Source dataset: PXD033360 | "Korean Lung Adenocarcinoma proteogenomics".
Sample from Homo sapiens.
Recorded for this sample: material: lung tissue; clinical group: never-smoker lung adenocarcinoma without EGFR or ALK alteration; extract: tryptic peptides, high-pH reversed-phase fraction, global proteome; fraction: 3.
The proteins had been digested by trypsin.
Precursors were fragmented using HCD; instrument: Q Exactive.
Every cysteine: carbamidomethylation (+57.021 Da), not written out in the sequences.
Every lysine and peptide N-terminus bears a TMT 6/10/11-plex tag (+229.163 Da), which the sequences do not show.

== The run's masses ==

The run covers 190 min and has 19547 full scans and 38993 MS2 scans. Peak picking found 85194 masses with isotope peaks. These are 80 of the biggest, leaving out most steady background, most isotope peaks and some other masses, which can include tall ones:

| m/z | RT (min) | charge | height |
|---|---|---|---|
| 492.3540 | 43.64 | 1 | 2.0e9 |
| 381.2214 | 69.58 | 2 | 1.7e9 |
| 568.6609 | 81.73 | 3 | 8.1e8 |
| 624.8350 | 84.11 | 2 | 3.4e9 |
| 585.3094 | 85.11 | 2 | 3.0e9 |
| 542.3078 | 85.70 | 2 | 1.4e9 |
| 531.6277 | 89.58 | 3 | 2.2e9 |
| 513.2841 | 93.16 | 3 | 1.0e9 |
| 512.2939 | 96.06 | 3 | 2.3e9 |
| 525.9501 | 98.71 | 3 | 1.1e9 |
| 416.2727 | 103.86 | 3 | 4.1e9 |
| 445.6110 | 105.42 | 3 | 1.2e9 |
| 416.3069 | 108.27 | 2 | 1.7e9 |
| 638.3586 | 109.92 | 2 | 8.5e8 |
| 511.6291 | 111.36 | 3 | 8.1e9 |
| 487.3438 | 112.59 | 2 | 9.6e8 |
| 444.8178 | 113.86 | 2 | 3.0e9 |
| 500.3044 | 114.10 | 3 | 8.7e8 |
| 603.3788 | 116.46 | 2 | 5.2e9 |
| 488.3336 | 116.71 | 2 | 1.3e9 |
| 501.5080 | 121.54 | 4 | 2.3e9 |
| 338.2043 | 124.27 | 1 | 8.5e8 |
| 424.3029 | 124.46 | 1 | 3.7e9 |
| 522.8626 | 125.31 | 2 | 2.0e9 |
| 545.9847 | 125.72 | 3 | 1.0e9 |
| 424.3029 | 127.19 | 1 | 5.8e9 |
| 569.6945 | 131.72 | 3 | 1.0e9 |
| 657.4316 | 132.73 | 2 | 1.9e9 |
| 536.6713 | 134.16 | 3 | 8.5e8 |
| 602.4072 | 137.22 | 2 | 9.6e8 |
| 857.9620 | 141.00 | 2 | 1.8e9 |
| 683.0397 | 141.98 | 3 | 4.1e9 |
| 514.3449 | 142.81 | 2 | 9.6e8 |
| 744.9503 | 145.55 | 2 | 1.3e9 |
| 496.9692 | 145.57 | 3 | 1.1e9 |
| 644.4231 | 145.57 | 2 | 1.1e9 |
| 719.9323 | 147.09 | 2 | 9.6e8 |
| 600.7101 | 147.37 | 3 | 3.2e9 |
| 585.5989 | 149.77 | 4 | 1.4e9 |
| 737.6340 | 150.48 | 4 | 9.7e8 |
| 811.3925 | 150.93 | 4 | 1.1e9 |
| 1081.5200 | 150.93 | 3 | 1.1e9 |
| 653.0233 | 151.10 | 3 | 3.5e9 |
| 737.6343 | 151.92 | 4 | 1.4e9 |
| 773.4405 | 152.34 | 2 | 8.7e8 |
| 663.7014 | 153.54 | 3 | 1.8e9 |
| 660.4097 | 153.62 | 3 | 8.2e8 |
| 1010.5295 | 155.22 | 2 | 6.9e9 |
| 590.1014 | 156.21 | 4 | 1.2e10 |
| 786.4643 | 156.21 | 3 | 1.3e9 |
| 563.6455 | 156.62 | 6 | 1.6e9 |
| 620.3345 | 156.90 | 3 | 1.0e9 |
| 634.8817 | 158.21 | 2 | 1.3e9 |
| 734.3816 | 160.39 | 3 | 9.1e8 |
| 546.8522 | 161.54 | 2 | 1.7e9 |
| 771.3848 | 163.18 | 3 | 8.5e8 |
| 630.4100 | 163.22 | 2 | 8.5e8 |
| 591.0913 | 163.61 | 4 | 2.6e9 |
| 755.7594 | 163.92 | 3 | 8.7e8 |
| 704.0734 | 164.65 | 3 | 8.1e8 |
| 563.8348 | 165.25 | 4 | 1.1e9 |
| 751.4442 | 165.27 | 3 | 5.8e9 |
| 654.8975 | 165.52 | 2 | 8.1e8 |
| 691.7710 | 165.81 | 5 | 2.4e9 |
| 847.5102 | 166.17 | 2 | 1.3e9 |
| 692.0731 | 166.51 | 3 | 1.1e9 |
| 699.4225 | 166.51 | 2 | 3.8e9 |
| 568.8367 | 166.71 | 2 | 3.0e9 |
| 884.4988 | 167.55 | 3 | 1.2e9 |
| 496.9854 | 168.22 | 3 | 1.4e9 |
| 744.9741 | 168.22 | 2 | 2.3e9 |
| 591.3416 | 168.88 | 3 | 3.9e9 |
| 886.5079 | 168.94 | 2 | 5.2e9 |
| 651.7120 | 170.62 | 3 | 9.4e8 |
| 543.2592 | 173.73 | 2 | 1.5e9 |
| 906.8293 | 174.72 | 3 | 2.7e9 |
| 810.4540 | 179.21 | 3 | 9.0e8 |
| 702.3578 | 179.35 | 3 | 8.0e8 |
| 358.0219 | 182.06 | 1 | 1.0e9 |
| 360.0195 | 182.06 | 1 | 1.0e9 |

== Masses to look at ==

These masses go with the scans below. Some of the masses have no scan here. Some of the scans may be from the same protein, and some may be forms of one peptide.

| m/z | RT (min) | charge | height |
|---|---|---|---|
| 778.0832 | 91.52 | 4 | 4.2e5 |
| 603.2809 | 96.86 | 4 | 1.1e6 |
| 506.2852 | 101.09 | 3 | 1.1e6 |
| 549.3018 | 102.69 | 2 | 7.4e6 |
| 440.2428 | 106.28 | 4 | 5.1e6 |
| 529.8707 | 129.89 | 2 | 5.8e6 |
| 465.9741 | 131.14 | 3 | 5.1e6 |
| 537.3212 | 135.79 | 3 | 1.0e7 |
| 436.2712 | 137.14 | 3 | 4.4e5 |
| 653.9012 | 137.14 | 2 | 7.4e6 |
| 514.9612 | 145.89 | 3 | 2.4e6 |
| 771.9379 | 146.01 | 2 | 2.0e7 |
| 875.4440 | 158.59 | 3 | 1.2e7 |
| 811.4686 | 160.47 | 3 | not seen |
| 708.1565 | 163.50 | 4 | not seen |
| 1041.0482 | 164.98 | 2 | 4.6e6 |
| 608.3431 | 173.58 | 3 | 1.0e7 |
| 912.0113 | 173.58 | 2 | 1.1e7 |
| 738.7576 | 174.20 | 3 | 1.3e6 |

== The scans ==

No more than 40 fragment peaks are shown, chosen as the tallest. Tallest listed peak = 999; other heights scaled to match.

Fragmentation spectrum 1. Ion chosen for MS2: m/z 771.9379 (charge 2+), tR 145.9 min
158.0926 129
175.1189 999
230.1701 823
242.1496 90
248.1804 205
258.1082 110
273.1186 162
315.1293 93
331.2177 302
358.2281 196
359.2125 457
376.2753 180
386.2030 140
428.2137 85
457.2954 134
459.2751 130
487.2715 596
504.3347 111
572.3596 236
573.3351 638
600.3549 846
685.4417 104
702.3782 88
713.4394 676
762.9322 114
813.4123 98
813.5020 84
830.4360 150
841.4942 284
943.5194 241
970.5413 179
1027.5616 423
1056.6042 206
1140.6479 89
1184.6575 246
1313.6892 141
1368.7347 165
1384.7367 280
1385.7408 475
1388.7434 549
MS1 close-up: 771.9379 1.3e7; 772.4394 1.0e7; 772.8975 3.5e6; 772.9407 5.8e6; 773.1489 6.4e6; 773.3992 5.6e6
Assigned peaks:
158.0926,y1-NH3+
175.1189,y1+
230.1701,whole tag
242.1496,int(QL)
258.1082,int(QE)
273.1186,y2-NH3+
315.1293,int(QEG)
331.2177,a1+
359.2125,b1+
386.2030,y3-NH3+
428.2137,int(IQEG)
459.2751,a2+
487.2715,b2+
572.3596,a3+
573.3351,y5+
600.3549,b3+
685.4417,a4+
702.3782,y6+
713.4394,b4+
762.9322,precursor-H2O++
813.4123,y7-NH3+
813.5020,a5+
830.4360,y7+
841.4942,b5+
943.5194,y8+
970.5413,b6+
1027.5616,b7+
1056.6042,y9+
1140.6479,b8+
1184.6575,y10+
Suggested sequence: EQLIQEGLLDR
Assignment confidence: very high
Protein: Protein deacetylase HDAC6 (HDAC6, Q9UBN7)

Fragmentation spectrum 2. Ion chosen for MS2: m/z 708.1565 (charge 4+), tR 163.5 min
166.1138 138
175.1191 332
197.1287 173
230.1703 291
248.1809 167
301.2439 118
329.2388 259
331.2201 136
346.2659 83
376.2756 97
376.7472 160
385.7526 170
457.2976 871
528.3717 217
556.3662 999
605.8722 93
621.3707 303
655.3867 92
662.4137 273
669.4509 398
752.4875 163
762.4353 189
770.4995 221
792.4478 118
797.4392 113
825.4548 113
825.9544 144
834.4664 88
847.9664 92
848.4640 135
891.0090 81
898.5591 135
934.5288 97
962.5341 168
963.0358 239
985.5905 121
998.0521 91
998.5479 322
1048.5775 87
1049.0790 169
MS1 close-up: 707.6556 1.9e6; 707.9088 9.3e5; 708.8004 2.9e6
Assigned peaks:
166.1138,y2++
175.1191,y1+
230.1703,whole tag
301.2439,a1+
329.2388,b1+
331.2201,y2+
457.2976,b2+
528.3717,a3+
556.3662,b3+
621.3707,y10++
655.3867,y5-NH3+
669.4509,b4+
752.4875,b5-H2O+
770.4995,b5+
792.4478,y14++
898.5591,b7+
985.5905,b8+
998.5479,y8-NH3+
Suggested sequence: VQVLTAGSLM(+15.99)GLGDIISQQLVERR with an M+1 precursor
Assignment confidence: high
Protein: Mitochondrial inner membrane protein Mpv17 (MPV17, P39210)

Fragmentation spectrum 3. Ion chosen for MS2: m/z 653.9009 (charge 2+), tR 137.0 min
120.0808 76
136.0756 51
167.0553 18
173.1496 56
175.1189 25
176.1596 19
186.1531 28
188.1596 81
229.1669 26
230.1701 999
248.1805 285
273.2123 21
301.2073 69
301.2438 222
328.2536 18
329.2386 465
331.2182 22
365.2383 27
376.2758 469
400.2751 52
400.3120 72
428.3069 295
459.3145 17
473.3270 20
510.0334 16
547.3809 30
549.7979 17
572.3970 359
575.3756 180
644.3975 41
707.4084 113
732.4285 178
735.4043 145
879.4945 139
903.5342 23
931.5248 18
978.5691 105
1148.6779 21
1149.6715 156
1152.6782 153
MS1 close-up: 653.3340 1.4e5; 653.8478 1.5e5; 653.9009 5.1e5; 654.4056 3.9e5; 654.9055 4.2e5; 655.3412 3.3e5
Assigned peaks:
120.0808,imm. F
230.1701,whole tag
301.2438,a1+
329.2386,b1+
376.2758,y1+
400.3120,a2+
428.3069,b2+
547.3809,a3+
572.3970,y3+
575.3756,b3+
707.4084,a4+
732.4285,y4+
735.4043,b4+
879.4945,y5+
903.5342,a6+
931.5248,b6+
978.5691,y6+
Suggested sequence: VVFCPVK
Assignment confidence: very high
Protein: SUMO-activating enzyme subunit 1 (SAE1, Q9UBE0)

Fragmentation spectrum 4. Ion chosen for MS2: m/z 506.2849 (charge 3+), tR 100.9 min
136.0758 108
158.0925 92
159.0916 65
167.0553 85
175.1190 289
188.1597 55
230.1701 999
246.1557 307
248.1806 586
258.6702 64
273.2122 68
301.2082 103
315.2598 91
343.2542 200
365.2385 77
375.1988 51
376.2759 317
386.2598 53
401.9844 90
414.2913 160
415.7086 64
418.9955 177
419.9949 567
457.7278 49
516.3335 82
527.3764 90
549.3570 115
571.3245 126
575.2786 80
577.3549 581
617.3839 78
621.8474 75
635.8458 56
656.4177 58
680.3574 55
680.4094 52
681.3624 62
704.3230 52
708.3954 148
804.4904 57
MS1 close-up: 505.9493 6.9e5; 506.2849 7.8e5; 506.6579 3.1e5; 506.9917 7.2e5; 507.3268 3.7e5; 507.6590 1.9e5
Assigned peaks:
158.0925,y1-NH3+
175.1190,y1+
230.1701,whole tag
246.1557,y2+
273.2122,a1+
301.2082,b1+
375.1988,y3+
414.2913,b2+
527.3764,b3+
571.3245,b8++
575.2786,y5+
635.8458,b9++
656.4177,b4+
704.3230,y6+
Suggested sequence: ALLEREAEEAR with an M+1 precursor
Assignment confidence: very high
Protein: Rho guanine nucleotide exchange factor 2 (ARHGEF2, Q92974)

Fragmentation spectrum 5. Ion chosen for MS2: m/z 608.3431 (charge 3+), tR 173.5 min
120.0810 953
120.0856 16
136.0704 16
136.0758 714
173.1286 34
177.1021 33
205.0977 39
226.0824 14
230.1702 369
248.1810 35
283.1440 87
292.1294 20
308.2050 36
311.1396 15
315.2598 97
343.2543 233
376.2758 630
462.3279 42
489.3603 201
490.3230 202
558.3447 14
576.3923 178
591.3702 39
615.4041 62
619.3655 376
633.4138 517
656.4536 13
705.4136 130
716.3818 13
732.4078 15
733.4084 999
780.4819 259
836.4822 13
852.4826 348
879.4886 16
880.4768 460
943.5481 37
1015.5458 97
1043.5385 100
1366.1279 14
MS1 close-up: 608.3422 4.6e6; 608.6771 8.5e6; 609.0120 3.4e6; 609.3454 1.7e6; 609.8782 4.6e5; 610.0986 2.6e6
Assigned peaks:
120.0810,imm. F
136.0758,imm. Y
177.1021,int(FG-CO)
205.0977,int(FG)
230.1702,whole tag
283.1440,int(FY-CO)
292.1294,int(FGS)
308.2050,y4-H2O++
311.1396,int(FY)
315.2598,a1+
343.2543,b1+
376.2758,y1+
462.3279,a2+
489.3603,y2+
490.3230,b2+
576.3923,y3+
591.3702,a3+
615.4041,y4-H2O+
619.3655,b3+
633.4138,y4+
705.4136,a4+
716.3818,b4-NH3+
733.4084,b4+
780.4819,y5+
852.4826,a5+
880.4768,b5+
943.5481,y6+
1015.5458,a6+
1043.5385,b6+
Suggested sequence: LFENFYFGSLK
Assignment confidence: very high
Protein: Isoform 2 of Activating signal cointegrator 1 complex subunit 1 (ASCC1, Q8N9N2-2)

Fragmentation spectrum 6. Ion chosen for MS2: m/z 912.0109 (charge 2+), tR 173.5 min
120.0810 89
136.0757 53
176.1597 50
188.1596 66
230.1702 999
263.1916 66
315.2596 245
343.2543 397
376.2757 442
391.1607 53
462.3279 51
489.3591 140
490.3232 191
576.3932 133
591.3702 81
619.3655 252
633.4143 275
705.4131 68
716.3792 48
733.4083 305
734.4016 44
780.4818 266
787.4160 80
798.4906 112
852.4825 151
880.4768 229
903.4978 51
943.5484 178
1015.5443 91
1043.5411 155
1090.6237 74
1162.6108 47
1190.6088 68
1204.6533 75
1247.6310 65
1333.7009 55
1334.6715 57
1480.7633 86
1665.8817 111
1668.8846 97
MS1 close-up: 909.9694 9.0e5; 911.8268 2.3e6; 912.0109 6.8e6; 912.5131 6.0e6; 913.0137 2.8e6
The same neutral mass as scan 5, in a different charge state and at about the same time. Shared peaks include that scan's b5+, b6+, y1+, y2+, y3+, y4+, y5+ and y6+.
Assigned peaks:
120.0810,imm. F
136.0757,imm. Y
230.1702,whole tag
315.2596,a1+
343.2543,b1+
376.2757,y1+
391.1607,int(FEN)
462.3279,a2+
489.3591,y2+
490.3232,b2+
576.3932,y3+
591.3702,a3+
619.3655,b3+
633.4143,y4+
705.4131,a4+
716.3792,b4-NH3+
733.4083,b4+
780.4818,y5+
852.4825,a5+
880.4768,b5+
903.4978,precursor-NH3++
943.5484,y6+
1015.5443,a6+
1043.5411,b6+
1090.6237,y7+
1162.6108,a7+
1190.6088,b7+
1204.6533,y8+
1247.6310,b8+
1333.7009,y9+
1334.6715,b9+
1480.7633,y10+
Suggested sequence: LFENFYFGSLK
Assignment confidence: very high
Protein: Isoform 2 of Activating signal cointegrator 1 complex subunit 1 (ASCC1, Q8N9N2-2)

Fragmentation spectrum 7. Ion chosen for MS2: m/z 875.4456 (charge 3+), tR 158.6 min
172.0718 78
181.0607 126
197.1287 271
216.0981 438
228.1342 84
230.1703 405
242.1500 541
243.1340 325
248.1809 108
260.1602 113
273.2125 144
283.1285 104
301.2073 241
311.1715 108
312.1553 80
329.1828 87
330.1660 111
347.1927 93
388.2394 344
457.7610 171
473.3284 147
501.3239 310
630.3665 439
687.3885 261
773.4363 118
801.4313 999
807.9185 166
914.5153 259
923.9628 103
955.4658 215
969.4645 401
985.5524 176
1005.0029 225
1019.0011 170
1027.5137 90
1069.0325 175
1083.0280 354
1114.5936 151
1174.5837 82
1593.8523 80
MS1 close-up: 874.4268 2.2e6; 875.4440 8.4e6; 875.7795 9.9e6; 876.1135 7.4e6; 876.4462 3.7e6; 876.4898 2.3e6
Assigned peaks:
172.0718,int(GN)
216.0981,int(SQ)
228.1342,int(NL)
230.1703,whole tag
242.1500,y2-H2O+
243.1340,y2-NH3+
260.1602,y2+
273.2125,a1+
301.2073,b1+
329.1828,y3-H2O+
330.1660,y3-NH3+
347.1927,y3+
388.2394,b2+
473.3284,a3+
501.3239,b3+
630.3665,b4+
687.3885,b5+
773.4363,a6+
801.4313,b6+
807.9185,b13++
914.5153,b7+
969.4645,b15++
985.5524,b8+
1019.0011,b16++
1083.0280,b17++
1114.5936,b9+
1174.5837,b19-NH3++
Suggested sequence: ASLEGNLAETENRYCVQLSQI
Assignment confidence: very high
Protein: Keratin, type I cytoskeletal 17 (KRT17, Q04695) (or a close relative), a common contaminant

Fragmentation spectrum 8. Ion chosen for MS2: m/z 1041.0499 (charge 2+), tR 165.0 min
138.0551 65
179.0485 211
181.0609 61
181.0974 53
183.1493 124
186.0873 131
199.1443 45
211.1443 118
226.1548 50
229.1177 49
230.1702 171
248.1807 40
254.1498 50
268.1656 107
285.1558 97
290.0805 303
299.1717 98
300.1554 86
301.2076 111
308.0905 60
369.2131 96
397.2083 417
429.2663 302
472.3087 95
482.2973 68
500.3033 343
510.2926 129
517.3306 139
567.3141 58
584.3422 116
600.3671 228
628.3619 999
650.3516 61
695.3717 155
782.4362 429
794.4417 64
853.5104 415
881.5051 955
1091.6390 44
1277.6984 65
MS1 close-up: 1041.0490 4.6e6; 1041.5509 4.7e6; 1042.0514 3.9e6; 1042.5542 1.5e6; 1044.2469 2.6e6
Assigned peaks:
179.0485,y1+
183.1493,int(PL-CO)
186.0873,int(GQ)
199.1443,int(VV)
211.1443,int(PL)
229.1177,int(VE)
230.1702,whole tag
254.1498,int(PGV)
268.1656,int(PLG)
285.1558,int(GQV)
290.0805,y2-H2O+
299.1717,int(LGQ)
300.1554,int(LGE)
301.2076,b1+
308.0905,y2+
397.2083,int(PLGE)
429.2663,b2+
472.3087,a3+
482.2973,b3-H2O+
500.3033,b3+
510.2926,int(PLGEL)
567.3141,int(PLGELG)
600.3671,a4+
628.3619,b4+
782.4362,b6+
853.5104,a7+
881.5051,b7+
1091.6390,b9+
1277.6984,b11+
Suggested sequence: AQAQPGVPLGELGQVVEC
Assignment confidence: very high
Protein: Mucin-5B (MUC5B, Q9HC84)

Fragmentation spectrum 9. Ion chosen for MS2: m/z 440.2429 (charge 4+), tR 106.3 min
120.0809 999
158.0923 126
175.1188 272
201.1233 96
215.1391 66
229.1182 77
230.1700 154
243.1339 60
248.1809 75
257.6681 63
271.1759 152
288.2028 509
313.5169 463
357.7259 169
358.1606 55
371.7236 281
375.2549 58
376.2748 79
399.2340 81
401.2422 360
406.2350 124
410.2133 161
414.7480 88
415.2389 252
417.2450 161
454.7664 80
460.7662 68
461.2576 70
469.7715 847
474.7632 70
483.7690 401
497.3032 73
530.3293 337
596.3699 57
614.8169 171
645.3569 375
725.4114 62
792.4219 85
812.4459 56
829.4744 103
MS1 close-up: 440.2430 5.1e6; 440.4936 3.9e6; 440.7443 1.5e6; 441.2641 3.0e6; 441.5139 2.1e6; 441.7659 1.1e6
Assigned peaks:
120.0809,imm. F
158.0923,y1-NH3+
175.1188,y1+
201.1233,int(VE-CO)
215.1391,int(LE-CO)
229.1182,int(VE)
230.1700,whole tag
243.1339,int(LE)
257.6681,b2++
271.1759,y2-NH3+
288.2028,y2+
358.1606,int(DLE)
371.7236,b4++
399.2340,y3-H2O+
406.2350,b5-H2O++
410.2133,b8+++
415.2389,b5++
417.2450,y3+
474.7632,b6-H2O++
483.7690,b6++
497.3032,b2-NH3+
530.3293,y4+
596.3699,b3-NH3+
614.8169,b8++
645.3569,y5+
725.4114,b4-NH3+
792.4219,y6+
812.4459,b5-NH3+
829.4744,b5+
Suggested sequence: QRVESHFDLELR
Assignment confidence: very high
Protein: Pre-mRNA-processing-splicing factor 8 (PRPF8, Q6P2Q9)

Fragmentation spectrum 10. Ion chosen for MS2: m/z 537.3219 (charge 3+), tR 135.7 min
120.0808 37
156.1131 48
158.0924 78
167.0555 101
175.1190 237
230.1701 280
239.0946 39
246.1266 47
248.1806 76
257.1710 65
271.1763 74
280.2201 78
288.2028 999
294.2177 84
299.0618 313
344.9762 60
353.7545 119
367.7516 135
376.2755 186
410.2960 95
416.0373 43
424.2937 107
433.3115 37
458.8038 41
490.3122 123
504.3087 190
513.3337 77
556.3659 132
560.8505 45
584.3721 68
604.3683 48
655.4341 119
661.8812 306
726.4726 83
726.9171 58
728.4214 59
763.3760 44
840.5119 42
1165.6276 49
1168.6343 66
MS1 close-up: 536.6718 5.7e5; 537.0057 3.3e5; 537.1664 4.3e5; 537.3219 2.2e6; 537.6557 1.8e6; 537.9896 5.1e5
Assigned peaks:
120.0808,imm. F
158.0924,y1-NH3+
175.1190,y1+
230.1701,whole tag
271.1763,y2-NH3+
288.2028,y2+
294.2177,b1++
367.7516,b2++
424.2937,b3++
504.3087,b4++
560.8505,b5++
604.3683,b6++
661.8812,b7++
763.3760,y6+
Suggested sequence: KFICISDLR
Assignment confidence: very high
Protein: Pre-mRNA-processing-splicing factor 8 (PRPF8, Q6P2Q9)
Likely also present: VVAGVANALAHK/3 at m/z 536.67, with y1+ 376.2755, y2+ 513.3337, b4+ 556.3659, y3+ 584.3721, b5+ 655.4341, b6+ 726.4726, b7+ 840.5119

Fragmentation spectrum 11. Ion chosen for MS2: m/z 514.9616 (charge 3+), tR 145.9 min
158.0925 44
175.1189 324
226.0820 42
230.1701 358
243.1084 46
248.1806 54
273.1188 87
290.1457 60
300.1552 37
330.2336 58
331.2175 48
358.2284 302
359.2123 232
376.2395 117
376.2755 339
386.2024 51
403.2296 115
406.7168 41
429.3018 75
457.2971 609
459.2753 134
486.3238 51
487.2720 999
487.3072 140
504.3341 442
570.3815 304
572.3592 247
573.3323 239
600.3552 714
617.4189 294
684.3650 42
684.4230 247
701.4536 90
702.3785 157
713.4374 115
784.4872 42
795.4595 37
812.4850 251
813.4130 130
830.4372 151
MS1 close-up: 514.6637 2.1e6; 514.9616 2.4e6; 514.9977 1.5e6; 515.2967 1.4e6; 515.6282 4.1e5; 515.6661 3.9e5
Same neutral mass as scan 1, in a different charge state and at about the same time. The peaks in common include that scan's b1+, b2+, b3+, b4+, y1+, y5+, y6+ and y7+.
Assigned peaks:
158.0925,y1-NH3+
175.1189,y1+
230.1701,whole tag
273.1188,y2-NH3+
290.1457,y2+
300.1552,int(EGL)
331.2175,a1+
359.2123,b1+
386.2024,y3-NH3+
403.2296,y3+
406.7168,y7-H2O++
459.2753,a2+
487.2720,b2+
572.3592,a3+
573.3323,y5+
600.3552,b3+
684.3650,y6-H2O+
702.3785,y6+
713.4374,b4+
813.4130,y7-NH3+
830.4372,y7+
Suggested sequence: EQLIQEGLLDR
Assignment confidence: very high
Protein: Protein deacetylase HDAC6 (HDAC6, Q9UBN7)

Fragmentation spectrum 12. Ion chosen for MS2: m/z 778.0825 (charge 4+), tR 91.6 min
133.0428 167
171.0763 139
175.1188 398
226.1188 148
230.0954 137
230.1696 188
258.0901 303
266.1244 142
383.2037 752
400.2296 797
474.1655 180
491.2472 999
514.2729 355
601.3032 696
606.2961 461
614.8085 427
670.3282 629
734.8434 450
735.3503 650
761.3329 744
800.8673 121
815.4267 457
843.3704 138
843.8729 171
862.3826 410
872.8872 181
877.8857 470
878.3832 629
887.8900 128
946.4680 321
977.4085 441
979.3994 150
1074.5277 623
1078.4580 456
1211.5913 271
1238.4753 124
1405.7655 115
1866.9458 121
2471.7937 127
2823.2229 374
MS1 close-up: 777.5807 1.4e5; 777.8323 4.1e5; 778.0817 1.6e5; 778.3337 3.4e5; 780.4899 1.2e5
Assigned peaks:
133.0428,imm. C(cam)
175.1188,y1+
226.1188,int(PQ)
230.0954,int(CP-CO)
230.1696,whole tag
258.0901,int(CP)
266.1244,int(QH)
383.2037,y3-NH3+
400.2296,y3+
474.1655,int(PCTD)
491.2472,b2+
514.2729,y4+
601.3032,y5+
606.2961,b8++
670.3282,b9++
734.8434,b10++
735.3503,b10++ M+1
761.3329,y6+
815.4267,b5+
843.3704,b12++
843.8729,b12++ M+1
862.3826,y7+
877.8857,b13-H2O++
878.3832,b13-NH3++
946.4680,b6+
977.4085,y8+
1074.5277,b7+
1078.4580,y9+
1211.5913,b8+
Suggested sequence: TCPLNMQHQECGSPCTDTCSNPQR with an M+2 precursor
Assignment confidence: very high
Protein: Mucin-5B (MUC5B, Q9HC84)

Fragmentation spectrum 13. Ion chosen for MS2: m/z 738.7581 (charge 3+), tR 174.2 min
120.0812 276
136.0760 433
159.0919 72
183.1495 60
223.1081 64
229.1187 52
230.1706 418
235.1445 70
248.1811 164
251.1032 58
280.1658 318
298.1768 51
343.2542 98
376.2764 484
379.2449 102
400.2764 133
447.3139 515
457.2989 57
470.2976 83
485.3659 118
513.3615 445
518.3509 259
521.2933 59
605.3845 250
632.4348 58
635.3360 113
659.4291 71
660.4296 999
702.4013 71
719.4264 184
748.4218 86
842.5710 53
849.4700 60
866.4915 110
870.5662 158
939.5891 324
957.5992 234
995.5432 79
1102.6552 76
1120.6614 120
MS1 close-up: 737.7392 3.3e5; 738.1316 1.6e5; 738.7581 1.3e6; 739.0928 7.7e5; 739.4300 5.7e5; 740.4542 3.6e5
Assigned peaks:
120.0812,imm. F
136.0760,imm. Y
223.1081,int(SY-CO)
229.1187,int(VE)
230.1706,whole tag
251.1032,int(SY)
280.1658,int(PIS-H2O)
298.1768,int(PIS)
343.2542,b1+
376.2764,y1+
400.2764,b2+
447.3139,y2+
485.3659,a3+
513.3615,b3+
518.3509,y3+
605.3845,y4+
632.4348,a4+
660.4296,b4+
702.4013,y5-NH3+
719.4264,y5+
842.5710,a6+
849.4700,y6-NH3+
866.4915,y6+
870.5662,b6+
939.5891,b7-H2O+
957.5992,b7+
995.5432,y7+
1102.6552,b8-H2O+
1120.6614,b8+
Suggested sequence: IGIFPISYVEFNSAAK
Assignment confidence: very high
Protein: E3 ubiquitin-protein ligase SH3RF1 (SH3RF1, Q7Z6J0)

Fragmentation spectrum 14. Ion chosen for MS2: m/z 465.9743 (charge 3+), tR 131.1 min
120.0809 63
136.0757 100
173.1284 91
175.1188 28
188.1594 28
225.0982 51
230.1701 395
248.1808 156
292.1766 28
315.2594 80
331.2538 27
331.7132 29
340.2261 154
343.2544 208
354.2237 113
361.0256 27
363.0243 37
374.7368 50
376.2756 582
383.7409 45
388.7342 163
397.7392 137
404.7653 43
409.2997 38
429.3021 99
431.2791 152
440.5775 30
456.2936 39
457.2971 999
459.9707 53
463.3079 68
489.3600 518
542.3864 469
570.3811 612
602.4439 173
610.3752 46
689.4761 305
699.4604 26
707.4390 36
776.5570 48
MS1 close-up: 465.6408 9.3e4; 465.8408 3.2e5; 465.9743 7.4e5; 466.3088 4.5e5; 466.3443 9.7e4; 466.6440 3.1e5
Assigned peaks:
225.0982,int(HS)
230.1701,whole tag
315.2594,a1+
343.2544,b1+
354.2237,b4++
376.2756,y1+
388.7342,b5-H2O++
397.7392,b5++
404.7653,y5-H2O++
429.3021,a2+
457.2971,b2+
459.9707,precursor-H2O+++
489.3600,y2+
542.3864,a3+
570.3811,b3+
602.4439,y3+
689.4761,y4+
707.4390,b4+
Suggested sequence: LNIHSIIK
Assignment confidence: very high
Protein: Dynamin-binding protein (DNMBP, Q6XZF7)

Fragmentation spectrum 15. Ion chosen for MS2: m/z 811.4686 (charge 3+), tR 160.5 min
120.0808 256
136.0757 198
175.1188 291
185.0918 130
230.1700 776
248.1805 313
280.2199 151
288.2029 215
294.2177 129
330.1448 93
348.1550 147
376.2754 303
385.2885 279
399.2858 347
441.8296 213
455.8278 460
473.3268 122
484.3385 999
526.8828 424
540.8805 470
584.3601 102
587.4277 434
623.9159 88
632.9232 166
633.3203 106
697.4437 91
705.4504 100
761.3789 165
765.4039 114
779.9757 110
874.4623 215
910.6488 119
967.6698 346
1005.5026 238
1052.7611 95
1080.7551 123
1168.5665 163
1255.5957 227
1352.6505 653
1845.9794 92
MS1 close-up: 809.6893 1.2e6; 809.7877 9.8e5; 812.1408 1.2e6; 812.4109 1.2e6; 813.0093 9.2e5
Assigned peaks:
136.0757,imm. Y
175.1188,y1+
185.0918,int(PS)
230.1700,whole tag
288.2029,y2+
294.2177,b1++
330.1448,int(PSY-H2O)
348.1550,int(PSY)
399.2858,b3++
455.8278,b4++
484.3385,b5++
540.8805,b6++
587.4277,b1+
623.9159,b8-H2O++
632.9232,b8++
633.3203,y5+
705.4504,b9-H2O++
761.3789,y6+
779.9757,b10++
874.4623,y7+
910.6488,b4+
967.6698,b5+
1005.5026,y8+
1052.7611,a6+
1080.7551,b6+
1168.5665,y9+
1255.5957,y10+
1352.6505,y11+
1845.9794,y16+
Suggested sequence: KPLLGLPSYMLQSEELR
Assignment confidence: very high
Protein: Dynamin-binding protein (DNMBP, Q6XZF7)

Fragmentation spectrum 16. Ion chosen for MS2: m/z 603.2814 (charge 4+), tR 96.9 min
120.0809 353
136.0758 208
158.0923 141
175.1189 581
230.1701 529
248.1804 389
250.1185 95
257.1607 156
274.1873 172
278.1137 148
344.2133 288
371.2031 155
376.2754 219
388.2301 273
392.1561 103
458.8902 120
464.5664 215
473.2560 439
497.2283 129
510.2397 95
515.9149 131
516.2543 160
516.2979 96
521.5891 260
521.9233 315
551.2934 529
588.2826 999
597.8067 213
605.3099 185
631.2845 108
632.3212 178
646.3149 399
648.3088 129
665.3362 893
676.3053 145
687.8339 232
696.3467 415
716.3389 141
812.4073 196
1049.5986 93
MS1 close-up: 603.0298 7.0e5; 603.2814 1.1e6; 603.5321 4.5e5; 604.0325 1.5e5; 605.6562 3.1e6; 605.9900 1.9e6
Assigned peaks:
120.0809,imm. F
136.0758,imm. Y
158.0923,y1-NH3+
175.1189,y1+
230.1701,whole tag
250.1185,int(NY-CO)
257.1607,y2-NH3+
274.1873,y2+
278.1137,int(NY)
344.2133,b1+
371.2031,y3-NH3+
388.2301,y3+
392.1561,int(NYN)
473.2560,b2+
551.2934,y4+
588.2826,b3+
646.3149,b9++
648.3088,y5-NH3+
665.3362,y5+
716.3389,b4+
812.4073,y6+
Suggested sequence: NEDQTGRFNM(+15.99)CFNYNVR
Assignment confidence: high
Protein: Mucin-5B (MUC5B, Q9HC84)

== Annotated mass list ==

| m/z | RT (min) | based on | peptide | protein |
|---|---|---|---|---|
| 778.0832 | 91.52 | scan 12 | TCPLNMQHQECGSPCTDTCSNPQR with an M+2 precursor | MUC5B |
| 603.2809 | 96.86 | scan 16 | NEDQTGRFNM(+15.99)CFNYNVR | MUC5B |
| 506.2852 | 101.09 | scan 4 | ALLEREAEEAR with an M+1 precursor | ARHGEF2 |
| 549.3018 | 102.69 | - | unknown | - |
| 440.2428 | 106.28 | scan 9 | QRVESHFDLELR | PRPF8 |
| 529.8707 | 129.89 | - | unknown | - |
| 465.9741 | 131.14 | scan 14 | LNIHSIIK | DNMBP |
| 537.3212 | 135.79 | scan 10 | KFICISDLR | PRPF8 |
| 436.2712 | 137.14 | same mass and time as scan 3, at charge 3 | VVFCPVK | SAE1 |
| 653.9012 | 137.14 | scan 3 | VVFCPVK | SAE1 |
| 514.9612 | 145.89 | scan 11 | EQLIQEGLLDR | HDAC6 |
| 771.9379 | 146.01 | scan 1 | EQLIQEGLLDR | HDAC6 |
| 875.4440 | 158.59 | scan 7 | ASLEGNLAETENRYCVQLSQI | KRT17 (or a close relative), a contaminant |
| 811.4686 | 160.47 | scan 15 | KPLLGLPSYMLQSEELR | DNMBP |
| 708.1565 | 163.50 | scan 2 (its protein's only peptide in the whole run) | VQVLTAGSLM(+15.99)GLGDIISQQLVERR with an M+1 precursor | MPV17 (rests on one peptide) |
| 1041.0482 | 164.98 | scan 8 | AQAQPGVPLGELGQVVEC | MUC5B |
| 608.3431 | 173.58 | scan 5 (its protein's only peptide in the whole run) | LFENFYFGSLK | ASCC1 (rests on one peptide) |
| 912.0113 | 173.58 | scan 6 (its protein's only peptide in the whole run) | LFENFYFGSLK | ASCC1 (rests on one peptide) |
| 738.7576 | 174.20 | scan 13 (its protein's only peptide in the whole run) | IGIFPISYVEFNSAAK | SH3RF1 (rests on one peptide) |

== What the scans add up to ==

- Scans 8, 12 and 16: 3 peptides of Mucin-5B (MUC5B, Q9HC84). These scans cover residues 328-351, 1859-1875 and 4176-4193 of its 5762 residues.
- Scans 9 and 10: 2 peptides of Pre-mRNA-processing-splicing factor 8 (PRPF8, Q6P2Q9). These scans cover residues 675-686 and 2113-2121 of its 2335 residues.
- Scans 14 and 15: 2 peptides of Dynamin-binding protein (DNMBP, Q6XZF7). These scans cover residues 992-999 and 1261-1277 of its 1577 residues.